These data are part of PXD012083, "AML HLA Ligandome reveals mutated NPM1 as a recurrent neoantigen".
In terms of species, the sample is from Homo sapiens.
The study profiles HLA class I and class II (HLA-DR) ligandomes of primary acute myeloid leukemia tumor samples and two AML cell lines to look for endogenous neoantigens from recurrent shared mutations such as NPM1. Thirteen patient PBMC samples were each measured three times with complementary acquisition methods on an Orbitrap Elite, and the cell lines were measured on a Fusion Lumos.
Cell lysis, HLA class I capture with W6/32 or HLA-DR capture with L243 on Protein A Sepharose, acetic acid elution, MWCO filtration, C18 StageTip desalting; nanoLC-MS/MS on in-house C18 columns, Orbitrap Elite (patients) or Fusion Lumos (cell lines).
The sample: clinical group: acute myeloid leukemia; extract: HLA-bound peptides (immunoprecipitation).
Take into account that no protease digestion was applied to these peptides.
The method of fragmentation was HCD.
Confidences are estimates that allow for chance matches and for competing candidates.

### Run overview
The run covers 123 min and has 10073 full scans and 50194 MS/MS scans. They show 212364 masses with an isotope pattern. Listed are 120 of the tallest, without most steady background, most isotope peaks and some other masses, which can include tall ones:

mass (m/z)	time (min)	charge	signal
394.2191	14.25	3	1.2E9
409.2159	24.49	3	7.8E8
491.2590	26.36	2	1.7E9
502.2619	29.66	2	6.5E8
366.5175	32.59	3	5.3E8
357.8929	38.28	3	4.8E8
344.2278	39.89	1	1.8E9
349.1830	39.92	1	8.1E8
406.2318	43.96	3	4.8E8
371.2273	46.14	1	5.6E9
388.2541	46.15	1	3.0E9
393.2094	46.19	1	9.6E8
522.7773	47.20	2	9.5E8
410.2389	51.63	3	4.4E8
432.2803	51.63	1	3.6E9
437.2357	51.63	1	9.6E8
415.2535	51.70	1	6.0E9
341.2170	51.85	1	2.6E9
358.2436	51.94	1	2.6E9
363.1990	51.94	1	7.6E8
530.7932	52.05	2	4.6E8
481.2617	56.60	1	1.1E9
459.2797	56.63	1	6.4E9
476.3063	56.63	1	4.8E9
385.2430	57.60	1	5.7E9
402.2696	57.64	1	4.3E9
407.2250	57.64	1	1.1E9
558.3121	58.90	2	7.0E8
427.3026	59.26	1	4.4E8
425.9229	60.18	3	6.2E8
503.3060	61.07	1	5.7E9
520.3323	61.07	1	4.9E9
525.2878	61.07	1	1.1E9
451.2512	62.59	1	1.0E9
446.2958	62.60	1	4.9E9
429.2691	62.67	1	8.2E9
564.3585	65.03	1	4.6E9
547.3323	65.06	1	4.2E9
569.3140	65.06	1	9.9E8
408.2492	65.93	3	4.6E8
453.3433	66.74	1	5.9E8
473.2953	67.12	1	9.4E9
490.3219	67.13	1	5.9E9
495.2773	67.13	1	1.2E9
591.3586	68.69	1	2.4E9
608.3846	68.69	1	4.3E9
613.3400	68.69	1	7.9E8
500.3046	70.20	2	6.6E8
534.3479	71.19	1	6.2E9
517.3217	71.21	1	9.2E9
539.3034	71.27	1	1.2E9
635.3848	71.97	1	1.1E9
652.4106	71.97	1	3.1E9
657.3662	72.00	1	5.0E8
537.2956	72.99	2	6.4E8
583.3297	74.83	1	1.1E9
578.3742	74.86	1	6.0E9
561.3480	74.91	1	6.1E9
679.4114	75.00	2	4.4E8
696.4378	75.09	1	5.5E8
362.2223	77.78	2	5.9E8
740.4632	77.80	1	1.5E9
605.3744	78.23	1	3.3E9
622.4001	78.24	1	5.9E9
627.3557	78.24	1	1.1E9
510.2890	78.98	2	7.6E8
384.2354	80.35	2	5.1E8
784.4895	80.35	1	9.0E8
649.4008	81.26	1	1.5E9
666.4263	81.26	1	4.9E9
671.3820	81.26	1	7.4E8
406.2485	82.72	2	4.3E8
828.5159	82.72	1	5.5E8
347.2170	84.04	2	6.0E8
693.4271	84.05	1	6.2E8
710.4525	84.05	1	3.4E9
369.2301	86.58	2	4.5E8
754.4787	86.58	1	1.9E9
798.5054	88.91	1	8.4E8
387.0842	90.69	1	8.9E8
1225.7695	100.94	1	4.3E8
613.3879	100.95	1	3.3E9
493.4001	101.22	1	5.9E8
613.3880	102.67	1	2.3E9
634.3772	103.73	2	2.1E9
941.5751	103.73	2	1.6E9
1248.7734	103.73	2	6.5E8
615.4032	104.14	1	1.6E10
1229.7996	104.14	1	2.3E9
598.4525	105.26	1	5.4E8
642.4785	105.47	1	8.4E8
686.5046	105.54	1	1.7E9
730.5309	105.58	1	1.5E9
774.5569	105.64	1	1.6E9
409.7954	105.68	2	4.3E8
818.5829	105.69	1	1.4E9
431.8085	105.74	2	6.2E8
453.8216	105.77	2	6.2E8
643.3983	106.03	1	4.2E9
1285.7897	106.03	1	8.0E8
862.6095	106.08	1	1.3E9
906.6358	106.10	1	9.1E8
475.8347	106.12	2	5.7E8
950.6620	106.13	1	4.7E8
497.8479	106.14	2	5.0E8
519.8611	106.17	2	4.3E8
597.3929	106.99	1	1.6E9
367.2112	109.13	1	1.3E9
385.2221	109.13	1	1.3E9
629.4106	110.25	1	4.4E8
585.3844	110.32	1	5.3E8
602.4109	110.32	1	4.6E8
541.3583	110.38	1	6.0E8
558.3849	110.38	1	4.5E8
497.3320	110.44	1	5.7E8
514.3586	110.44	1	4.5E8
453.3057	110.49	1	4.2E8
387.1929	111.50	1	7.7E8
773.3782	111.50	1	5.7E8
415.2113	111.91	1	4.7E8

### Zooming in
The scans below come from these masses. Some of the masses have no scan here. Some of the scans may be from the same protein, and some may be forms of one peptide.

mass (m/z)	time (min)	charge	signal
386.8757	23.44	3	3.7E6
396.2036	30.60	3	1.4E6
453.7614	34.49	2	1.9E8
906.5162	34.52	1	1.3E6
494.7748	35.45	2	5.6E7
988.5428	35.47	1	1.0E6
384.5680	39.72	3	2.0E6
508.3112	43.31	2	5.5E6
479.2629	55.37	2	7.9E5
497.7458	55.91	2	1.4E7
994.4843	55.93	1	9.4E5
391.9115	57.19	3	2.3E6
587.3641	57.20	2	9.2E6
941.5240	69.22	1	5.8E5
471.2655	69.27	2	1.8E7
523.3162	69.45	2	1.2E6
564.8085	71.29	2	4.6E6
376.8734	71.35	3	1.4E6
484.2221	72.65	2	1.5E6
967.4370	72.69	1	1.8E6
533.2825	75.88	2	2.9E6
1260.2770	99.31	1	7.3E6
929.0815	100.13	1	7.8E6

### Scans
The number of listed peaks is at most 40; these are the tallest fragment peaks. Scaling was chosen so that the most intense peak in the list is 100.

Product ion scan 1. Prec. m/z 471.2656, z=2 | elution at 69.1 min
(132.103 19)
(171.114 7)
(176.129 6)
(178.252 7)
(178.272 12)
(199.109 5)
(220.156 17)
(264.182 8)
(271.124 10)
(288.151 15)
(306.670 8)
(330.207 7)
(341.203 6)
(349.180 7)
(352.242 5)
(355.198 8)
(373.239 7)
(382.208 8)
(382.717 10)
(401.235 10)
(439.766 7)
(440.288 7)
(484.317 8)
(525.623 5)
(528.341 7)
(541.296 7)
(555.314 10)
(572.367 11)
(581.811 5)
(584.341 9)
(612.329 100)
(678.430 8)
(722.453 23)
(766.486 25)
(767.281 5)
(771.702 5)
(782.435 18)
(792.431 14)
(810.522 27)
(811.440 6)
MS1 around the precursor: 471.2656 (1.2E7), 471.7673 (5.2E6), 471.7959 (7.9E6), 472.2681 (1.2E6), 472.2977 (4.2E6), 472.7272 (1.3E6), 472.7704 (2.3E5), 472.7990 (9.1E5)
Ion assignments:
y1 +L 132.10
y3 +PT 330.21
y6 +PGG 541.30
b2 +MR 288.15
b3 +L 401.24
b5 +PG 555.31
b6 +G 612.33
b6++ 306.67
b7++ +P 355.20
b2-NH3 271.12
b8-H2O 792.43
a3 373.24
a6 584.34
internal-PT-CO 171.11
internal-PT 199.11
Interpretation: MRLPGGPTL
Probability correct: 98%

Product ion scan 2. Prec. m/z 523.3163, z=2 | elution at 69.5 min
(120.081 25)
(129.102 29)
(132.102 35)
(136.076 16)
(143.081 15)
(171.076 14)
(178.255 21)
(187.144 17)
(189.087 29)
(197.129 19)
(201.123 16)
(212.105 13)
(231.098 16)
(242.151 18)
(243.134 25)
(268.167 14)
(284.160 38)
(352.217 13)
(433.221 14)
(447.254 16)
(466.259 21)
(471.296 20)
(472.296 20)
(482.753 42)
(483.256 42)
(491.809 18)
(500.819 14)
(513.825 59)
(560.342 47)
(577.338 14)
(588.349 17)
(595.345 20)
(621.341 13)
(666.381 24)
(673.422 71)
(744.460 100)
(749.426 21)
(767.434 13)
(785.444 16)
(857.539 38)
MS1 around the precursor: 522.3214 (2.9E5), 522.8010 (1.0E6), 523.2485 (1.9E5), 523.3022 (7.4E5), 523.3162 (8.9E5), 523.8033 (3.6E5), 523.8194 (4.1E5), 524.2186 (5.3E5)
Ion assignments:
y4 447.25
y5 +L 560.34
y6 +I 673.42
y7 +A 744.46
y8 +I 857.54
b2 +ST 189.09
y1-H2O 129.10
b2-H2O 171.08
b3-H2O 284.16
Interpretation: STIAILNSVK
Probability correct: 99%

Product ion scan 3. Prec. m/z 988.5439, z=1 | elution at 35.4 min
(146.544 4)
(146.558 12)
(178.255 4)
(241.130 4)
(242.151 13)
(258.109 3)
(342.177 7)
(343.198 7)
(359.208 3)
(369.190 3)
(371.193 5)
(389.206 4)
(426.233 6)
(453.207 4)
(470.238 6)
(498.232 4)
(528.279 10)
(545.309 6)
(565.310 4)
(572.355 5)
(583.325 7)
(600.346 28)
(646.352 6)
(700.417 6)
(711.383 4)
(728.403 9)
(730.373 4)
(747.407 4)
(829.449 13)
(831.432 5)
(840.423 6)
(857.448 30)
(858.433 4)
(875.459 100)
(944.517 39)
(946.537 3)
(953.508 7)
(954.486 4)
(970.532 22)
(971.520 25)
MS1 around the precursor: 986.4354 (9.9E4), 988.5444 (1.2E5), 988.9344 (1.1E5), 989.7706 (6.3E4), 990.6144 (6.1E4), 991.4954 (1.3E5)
Ion assignments:
y3 +QEL 389.21
y4 +R 545.31
y5 +T 646.35
y6 +T 747.41
y7 +Q 875.46
b2 +LQ 242.15
b3 +T 343.20
b5 +TR 600.35
b6 +Q 728.40
b7 +E 857.45
y3-H2O 371.19
y4-NH3 528.28
y6-NH3 730.37
y7-NH3 858.43
b4-H2O 426.23
b5-NH3 583.33
b6-NH3 711.38
b7-NH3 840.42
a5 572.36
a7 829.45
precursor-H2O 970.53
precursor-NH3 971.52
internal-QE 258.11
Interpretation: LQTTRQEL
Probability correct: 99%

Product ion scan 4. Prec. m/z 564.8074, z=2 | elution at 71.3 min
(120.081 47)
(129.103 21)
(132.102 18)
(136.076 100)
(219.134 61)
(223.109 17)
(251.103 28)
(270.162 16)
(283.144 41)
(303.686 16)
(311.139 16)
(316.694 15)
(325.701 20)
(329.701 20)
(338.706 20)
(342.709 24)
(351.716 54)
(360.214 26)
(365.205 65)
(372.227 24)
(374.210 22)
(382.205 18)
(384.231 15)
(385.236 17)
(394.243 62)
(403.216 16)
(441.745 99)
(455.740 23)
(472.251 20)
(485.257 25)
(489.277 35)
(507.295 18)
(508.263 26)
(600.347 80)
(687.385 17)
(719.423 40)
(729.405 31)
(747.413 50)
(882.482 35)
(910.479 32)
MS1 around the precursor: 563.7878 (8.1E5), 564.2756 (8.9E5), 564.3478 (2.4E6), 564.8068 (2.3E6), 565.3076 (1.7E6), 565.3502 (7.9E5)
Ion assignments:
y1 +L 132.10
y2 +S 219.13
y8++ 507.30
b4 472.25
b5 +K 600.35
b6 +F 747.41
b6++ 374.21
b7 +Y 910.48
b7++ 455.74
b6-H2O 729.41
b6-H2O++ 365.21
a6 719.42
a7 882.48
internal-YS-CO 223.11
internal-YS 251.10
internal-FY-CO 283.14
internal-FY 311.14
F immonium 120.08
Y immonium 136.08
Interpretation: DRSLKFYSL
Probability correct: 99%

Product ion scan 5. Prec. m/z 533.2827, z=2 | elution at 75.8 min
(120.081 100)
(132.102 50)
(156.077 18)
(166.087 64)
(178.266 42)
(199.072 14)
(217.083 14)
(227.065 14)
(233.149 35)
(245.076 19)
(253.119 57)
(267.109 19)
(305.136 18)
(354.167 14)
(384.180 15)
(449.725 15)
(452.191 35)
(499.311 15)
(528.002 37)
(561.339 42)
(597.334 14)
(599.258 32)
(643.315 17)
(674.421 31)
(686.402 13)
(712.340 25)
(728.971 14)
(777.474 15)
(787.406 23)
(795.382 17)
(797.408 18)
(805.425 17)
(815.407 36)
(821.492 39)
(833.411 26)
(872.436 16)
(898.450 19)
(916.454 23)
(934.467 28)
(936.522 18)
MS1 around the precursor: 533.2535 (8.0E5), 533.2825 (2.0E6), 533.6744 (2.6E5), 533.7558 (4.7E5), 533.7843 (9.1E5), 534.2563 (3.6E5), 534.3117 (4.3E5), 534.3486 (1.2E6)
Ion assignments:
y1 +L 132.10
y2 +T 233.15
y5 +RAT 561.34
y6 +L 674.42
y7 +F 821.49
y8 +D 936.52
b2 +ED 245.08
b7 833.41
b8 +T 934.47
b2-H2O 227.07
b5-H2O 643.32
b7-H2O 815.41
b8-H2O 916.45
a2 217.08
a7 805.43
F immonium 120.08
Interpretation: EDFLRATTL
Probability correct: 99%
Likely co-fragmented peptide: NAHEFITSF (2+, m/z 533.25): y1 166.09, y2 253.12, y3 354.17, b4 452.19, b5 599.26, b6 712.34

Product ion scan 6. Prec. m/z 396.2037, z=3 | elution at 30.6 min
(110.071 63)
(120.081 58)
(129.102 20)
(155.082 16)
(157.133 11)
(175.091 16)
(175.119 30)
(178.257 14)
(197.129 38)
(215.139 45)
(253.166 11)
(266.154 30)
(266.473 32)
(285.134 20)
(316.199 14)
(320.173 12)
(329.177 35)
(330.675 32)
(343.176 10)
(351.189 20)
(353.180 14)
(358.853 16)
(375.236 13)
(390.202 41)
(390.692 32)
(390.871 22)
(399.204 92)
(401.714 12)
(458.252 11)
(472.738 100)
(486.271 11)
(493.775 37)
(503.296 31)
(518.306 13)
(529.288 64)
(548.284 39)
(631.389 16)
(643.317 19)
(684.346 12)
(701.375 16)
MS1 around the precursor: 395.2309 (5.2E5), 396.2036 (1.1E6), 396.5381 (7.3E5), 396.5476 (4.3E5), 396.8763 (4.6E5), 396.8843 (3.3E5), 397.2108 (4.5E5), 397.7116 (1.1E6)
Ion assignments:
y1 +R 175.12
y4++ +ARE 266.15
y5++ +E 330.68
y6++ +H 399.20
y6+++ 266.47
y7++ +F 472.74
b3 +ELF 390.20
y5-NH3 643.32
y6-NH3++ 390.69
a2 215.14
internal-FH 285.13
H immonium 110.07
F immonium 120.08
Interpretation: ELFHEARER
Probability correct: 99%

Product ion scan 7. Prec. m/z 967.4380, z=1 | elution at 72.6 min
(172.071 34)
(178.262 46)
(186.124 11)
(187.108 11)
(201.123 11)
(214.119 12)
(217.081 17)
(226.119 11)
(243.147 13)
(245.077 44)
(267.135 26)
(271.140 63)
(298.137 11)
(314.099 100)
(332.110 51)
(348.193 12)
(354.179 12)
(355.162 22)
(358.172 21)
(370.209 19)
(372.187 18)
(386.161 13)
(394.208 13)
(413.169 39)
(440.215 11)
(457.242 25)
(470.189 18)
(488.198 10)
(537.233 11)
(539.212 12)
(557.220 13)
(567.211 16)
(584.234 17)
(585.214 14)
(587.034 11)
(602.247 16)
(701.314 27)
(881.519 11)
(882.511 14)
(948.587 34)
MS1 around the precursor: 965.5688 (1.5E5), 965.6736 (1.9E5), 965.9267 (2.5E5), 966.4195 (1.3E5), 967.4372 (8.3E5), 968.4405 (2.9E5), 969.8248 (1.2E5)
Ion assignments:
y2 +TF 267.14
b2 +DE 245.08
b3 +S 332.11
b5 +VG 488.20
b6 +N 602.25
b7 +V 701.31
y3-H2O 348.19
b4-H2O 413.17
b5-H2O 470.19
b6-H2O 584.23
b6-NH3 585.21
a2 217.08
internal-VGN 271.14
internal-SVGN 358.17
internal-VGNV 370.21
internal-GNVT 372.19
Interpretation: DESVGNVTF
Probability correct: 99%

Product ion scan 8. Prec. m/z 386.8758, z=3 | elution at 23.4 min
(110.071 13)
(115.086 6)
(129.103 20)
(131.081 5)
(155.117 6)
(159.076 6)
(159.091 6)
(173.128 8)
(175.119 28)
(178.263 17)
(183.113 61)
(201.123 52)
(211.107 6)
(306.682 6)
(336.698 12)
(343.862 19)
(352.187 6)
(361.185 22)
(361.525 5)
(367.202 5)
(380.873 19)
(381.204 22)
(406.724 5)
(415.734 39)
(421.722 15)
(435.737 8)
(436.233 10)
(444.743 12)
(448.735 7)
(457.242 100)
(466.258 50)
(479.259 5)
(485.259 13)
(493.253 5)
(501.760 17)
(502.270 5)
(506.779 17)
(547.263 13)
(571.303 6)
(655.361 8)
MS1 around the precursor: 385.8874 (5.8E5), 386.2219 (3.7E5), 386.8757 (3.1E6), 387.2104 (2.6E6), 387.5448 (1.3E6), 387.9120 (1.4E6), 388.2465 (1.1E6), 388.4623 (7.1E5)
Ion assignments:
y1 +R 175.12
y3 +GE 361.19
y4 +W 547.26
y5++ +R 352.19
y8+++ +VAR 343.86
b5++ 306.68
y6-NH3++ 421.72
y7-NH3++ 457.24
y8-NH3++ 506.78
b2-H2O 211.11
a2 201.12
precursor-H2O+++ 380.87
precursor-NH3+++ 381.20
W immonium 159.09
Interpretation: EVARRWGER
Probability correct: 98%

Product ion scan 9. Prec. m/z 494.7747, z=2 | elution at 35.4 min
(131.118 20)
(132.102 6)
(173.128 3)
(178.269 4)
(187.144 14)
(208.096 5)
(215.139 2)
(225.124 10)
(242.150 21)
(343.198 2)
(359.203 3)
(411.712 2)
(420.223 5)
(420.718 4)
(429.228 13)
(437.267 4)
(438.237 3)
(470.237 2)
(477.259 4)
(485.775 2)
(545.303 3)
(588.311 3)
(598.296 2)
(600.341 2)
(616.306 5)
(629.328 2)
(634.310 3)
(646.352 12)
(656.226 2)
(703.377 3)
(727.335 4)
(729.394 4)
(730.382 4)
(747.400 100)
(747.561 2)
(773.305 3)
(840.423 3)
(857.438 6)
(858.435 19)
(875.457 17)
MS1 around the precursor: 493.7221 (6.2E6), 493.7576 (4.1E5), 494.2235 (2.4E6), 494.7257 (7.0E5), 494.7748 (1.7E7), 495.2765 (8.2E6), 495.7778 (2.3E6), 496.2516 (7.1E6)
The same neutral mass as scan 3, at another charge and at about the same time. Shared peaks include that scan's b2, b3, b5, y4, y5, y6 and y7.
Ion assignments:
y1 +L 132.10
y4 +RQE 545.30
y5 +T 646.35
y6 +T 747.40
y7 +Q 875.46
y7++ 438.24
b2 +LQ 242.15
b3 +T 343.20
b5 +TR 600.34
b7++ +QE 429.23
y5-NH3 629.33
y6-H2O 729.39
y7-NH3 858.44
b2-NH3 225.12
b7-NH3 840.42
b7-H2O++ 420.22
b7-NH3++ 420.72
precursor-H2O++ 485.78
internal-TTR 359.20
Interpretation: LQTTRQEL
Probability correct: 99%

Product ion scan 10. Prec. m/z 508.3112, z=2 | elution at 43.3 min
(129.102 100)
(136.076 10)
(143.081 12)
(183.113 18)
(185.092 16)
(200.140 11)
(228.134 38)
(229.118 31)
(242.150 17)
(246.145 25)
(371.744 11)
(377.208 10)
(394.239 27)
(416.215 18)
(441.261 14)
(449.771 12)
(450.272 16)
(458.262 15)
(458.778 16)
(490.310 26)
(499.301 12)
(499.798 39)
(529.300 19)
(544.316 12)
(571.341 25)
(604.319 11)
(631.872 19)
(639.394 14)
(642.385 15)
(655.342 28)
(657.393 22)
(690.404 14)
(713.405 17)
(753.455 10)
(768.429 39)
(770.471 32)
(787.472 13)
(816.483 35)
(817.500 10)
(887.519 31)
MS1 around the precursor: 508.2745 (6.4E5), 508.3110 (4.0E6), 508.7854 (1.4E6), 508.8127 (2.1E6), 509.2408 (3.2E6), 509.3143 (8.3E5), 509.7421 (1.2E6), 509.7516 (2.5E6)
Ion assignments:
y2 +QV 246.15
y7 816.48
y8 +A 887.52
b2 +KA 200.14
b4 +SE 416.22
b5 +K 544.32
b6 +I 657.39
b7 +L 770.47
b8++ +Q 449.77
y2-H2O 228.13
y2-NH3 229.12
b2-NH3 183.11
b7-NH3 753.46
b8-NH3++ 441.26
precursor-H2O++ 499.30
precursor-NH3++ 499.80
internal-SEKI 458.26
Interpretation: KASEKILQV
Probability correct: 99%

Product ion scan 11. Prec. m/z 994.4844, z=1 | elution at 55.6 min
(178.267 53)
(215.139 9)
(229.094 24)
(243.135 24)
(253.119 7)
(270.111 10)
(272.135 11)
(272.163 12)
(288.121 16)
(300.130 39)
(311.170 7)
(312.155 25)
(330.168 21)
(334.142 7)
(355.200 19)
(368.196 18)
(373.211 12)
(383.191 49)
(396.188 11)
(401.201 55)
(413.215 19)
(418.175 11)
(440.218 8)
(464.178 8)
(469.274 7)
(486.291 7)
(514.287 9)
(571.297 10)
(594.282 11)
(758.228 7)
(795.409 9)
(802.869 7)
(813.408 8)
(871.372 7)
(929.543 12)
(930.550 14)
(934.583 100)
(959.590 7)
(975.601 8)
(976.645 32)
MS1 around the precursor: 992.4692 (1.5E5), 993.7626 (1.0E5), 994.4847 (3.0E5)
Ion assignments:
y2 +AY 253.12
y6 594.28
b2 +IE 243.14
b3 +S 330.17
b4 +A 401.20
b5 +I 514.29
b9 813.41
y5-NH3 464.18
b9-H2O 795.41
a2 215.14
a4 373.21
a5 486.29
internal-GGN 229.09
internal-ESA-H2O 270.11
internal-ESA 288.12
internal-GGNA 300.13
Interpretation: IESAIGGNAY
Probability correct: 99%

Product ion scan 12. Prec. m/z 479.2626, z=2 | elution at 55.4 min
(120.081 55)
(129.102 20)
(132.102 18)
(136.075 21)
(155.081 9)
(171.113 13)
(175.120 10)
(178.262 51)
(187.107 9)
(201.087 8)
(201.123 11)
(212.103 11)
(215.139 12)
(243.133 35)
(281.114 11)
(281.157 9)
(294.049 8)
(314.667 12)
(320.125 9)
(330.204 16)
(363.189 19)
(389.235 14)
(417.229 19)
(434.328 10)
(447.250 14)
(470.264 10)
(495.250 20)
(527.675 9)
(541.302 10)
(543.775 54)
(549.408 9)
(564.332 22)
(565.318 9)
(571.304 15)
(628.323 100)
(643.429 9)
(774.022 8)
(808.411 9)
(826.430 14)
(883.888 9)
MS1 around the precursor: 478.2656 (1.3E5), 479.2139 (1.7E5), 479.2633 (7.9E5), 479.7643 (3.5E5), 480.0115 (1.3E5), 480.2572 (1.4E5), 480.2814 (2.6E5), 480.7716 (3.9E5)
Against scan 1, the neutral mass is about 15.99 Da heavier. The peaks in common include that scan's y1, y3 and y6. Shifted by that mass, divided by the ion's charge: scan 1's b3 to 417.23, b5 to 571.30, b6 to 628.32, b6++ to 314.67, b7++ to 363.19.
Ion assignments:
y1 +L 132.10
y3 +PT 330.20
y6 +PGG 541.30
b3 +M[Oxidation]RL 417.23
b5 +PG 571.30
b6 +G 628.32
b6++ 314.67
b7++ +P 363.19
b8 +T 826.43
y2-H2O 215.14
b8-H2O 808.41
a3 389.24
precursor-H2O++ 470.26
internal-PGG 212.10
Interpretation: M[Oxidation]RLPGGPTL
Probability correct: 98%

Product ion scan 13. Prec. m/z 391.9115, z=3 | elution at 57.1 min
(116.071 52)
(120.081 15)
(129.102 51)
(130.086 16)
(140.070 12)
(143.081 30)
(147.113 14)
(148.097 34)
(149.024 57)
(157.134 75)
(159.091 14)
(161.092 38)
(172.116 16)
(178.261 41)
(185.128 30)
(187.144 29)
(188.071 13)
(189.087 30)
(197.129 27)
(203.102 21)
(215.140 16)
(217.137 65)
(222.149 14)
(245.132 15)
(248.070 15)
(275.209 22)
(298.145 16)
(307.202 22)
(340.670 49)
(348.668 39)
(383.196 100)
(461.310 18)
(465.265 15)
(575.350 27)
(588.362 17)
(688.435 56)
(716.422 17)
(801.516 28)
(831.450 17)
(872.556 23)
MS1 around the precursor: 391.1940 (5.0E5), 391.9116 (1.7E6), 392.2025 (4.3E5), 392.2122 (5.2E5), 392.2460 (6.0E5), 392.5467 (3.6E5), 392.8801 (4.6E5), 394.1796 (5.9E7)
Against scan 2, the neutral mass is about 128.09 Da heavier. The peaks in common include that scan's b2. Shifted by that mass: scan 2's y4 to 575.35 (y5 here), y5 to 688.44 (y6 here), y6 to 801.52 (y7 here), y7 to 872.56 (y8 here).
Ion assignments:
y1 +K 147.11
y2 +K 275.21
y4 +SV 461.31
y5 +N 575.35
y6 +L 688.44
y7 +I 801.52
y8 +A 872.56
b2 +ST 189.09
y1-H2O 129.10
y1-NH3 130.09
a2 161.09
Interpretation: STIAILNSVKK
Probability correct: 99%

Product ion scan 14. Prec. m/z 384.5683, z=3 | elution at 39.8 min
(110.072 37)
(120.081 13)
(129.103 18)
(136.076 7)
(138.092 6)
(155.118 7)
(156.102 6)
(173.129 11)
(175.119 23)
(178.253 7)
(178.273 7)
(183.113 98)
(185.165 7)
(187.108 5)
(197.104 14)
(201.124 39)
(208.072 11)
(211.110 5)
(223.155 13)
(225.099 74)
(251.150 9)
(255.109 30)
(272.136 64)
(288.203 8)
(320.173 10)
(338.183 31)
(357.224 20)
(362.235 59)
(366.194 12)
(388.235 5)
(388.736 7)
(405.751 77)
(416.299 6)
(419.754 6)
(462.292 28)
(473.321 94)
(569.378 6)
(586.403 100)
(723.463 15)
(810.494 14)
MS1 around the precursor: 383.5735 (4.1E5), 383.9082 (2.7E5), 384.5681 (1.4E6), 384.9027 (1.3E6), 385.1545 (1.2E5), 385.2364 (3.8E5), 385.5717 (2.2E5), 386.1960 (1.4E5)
Ion assignments:
y1 +R 175.12
y2 +L 288.20
y3 +K 416.30
y4 +G 473.32
y5 +I 586.40
y6 +H 723.46
y6++ 362.24
y7 +S 810.49
y7++ 405.75
y8++ +I 462.29
y5-NH3 569.38
b2-H2O 211.11
a2 201.12
internal-SH-CO 197.10
internal-HI-CO 223.16
internal-SH 225.10
internal-HI 251.15
internal-ISH-H2O 320.17
internal-ISH 338.18
H immonium 110.07
Interpretation: EVISHIGKLR
Probability correct: 99%

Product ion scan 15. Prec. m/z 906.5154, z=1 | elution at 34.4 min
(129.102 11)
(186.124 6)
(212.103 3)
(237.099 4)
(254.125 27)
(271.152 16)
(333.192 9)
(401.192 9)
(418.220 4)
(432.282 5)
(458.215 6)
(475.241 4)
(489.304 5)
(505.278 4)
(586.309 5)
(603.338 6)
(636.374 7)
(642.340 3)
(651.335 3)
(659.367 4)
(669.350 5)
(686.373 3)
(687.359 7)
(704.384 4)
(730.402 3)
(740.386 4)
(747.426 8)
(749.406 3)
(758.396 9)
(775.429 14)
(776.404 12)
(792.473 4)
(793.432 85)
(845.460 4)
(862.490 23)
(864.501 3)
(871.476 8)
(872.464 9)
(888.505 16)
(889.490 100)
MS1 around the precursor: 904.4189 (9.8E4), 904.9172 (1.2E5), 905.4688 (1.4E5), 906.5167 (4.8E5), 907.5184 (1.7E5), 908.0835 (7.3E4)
Ion assignments:
y4 432.28
y5 +G 489.30
y6 +F 636.37
y7 +R 792.47
b2 +NR 271.15
b3 +F 418.22
b4 +G 475.24
b5 +K 603.34
b6 +T 704.38
b7 +A 775.43
b4-NH3 458.22
b5-NH3 586.31
b6-H2O 686.37
b6-NH3 687.36
b7-NH3 758.40
a7 747.43
precursor-H2O 888.51
precursor-NH3 889.49
internal-GK 186.12
internal-FGK 333.19
Interpretation: NRFGKTAL
Probability correct: 99%

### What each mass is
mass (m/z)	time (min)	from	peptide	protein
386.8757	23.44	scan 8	EVARRWGER	FLI1 (or a close relative)
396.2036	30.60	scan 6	ELFHEARER	MAP3K4
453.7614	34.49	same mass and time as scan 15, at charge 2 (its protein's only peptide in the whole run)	NRFGKTAL	CDKN2D (rests on one peptide)
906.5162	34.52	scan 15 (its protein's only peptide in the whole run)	NRFGKTAL	CDKN2D (rests on one peptide)
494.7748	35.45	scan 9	LQTTRQEL	PRPF19
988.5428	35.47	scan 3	LQTTRQEL	PRPF19
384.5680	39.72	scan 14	EVISHIGKLR	STX18
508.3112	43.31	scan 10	KASEKILQV	TCOF1
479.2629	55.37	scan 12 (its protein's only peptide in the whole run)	M[Oxidation]RLPGGPTL	PPAN (rests on one peptide)
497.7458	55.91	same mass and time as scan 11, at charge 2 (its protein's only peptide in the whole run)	IESAIGGNAY	DYNLT1 (rests on one peptide)
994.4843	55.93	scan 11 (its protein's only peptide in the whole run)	IESAIGGNAY	DYNLT1 (rests on one peptide)
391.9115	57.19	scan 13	STIAILNSVKK	NCAPD3
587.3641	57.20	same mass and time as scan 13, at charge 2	STIAILNSVKK	NCAPD3
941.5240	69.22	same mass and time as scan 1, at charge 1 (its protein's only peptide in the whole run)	MRLPGGPTL	PPAN (rests on one peptide)
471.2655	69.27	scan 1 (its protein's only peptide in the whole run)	MRLPGGPTL	PPAN (rests on one peptide)
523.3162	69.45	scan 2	STIAILNSVK	NCAPD3
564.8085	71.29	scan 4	DRSLKFYSL	PRPF19
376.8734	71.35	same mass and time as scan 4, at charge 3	DRSLKFYSL	PRPF19
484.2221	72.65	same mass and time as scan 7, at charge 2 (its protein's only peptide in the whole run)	DESVGNVTF	IFNAR1 (rests on one peptide)
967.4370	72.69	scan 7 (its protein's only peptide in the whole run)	DESVGNVTF	IFNAR1 (rests on one peptide)
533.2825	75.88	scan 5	EDFLRATTL	FLI1
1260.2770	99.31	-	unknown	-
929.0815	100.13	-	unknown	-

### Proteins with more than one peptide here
- Scans 2 and 13: 2 peptides of Condensin-2 complex subunit D3 (NCAPD3, P42695). These scans cover residues 1350-1360 of its 1498 residues.
- Scans 3, 4 and 9: 2 peptides of Pre-mRNA-processing factor 19 (PRPF19, Q9UMS4). These scans cover residues 96-103 and 496-504 of its 504 residues.
- Scans 5 and 8: 2 peptides of Friend leukemia integration 1 transcription factor (FLI1, Q01543). These scans cover residues 173-181 and 316-324 of its 452 residues. 1 of the peptides could also come from a close relative.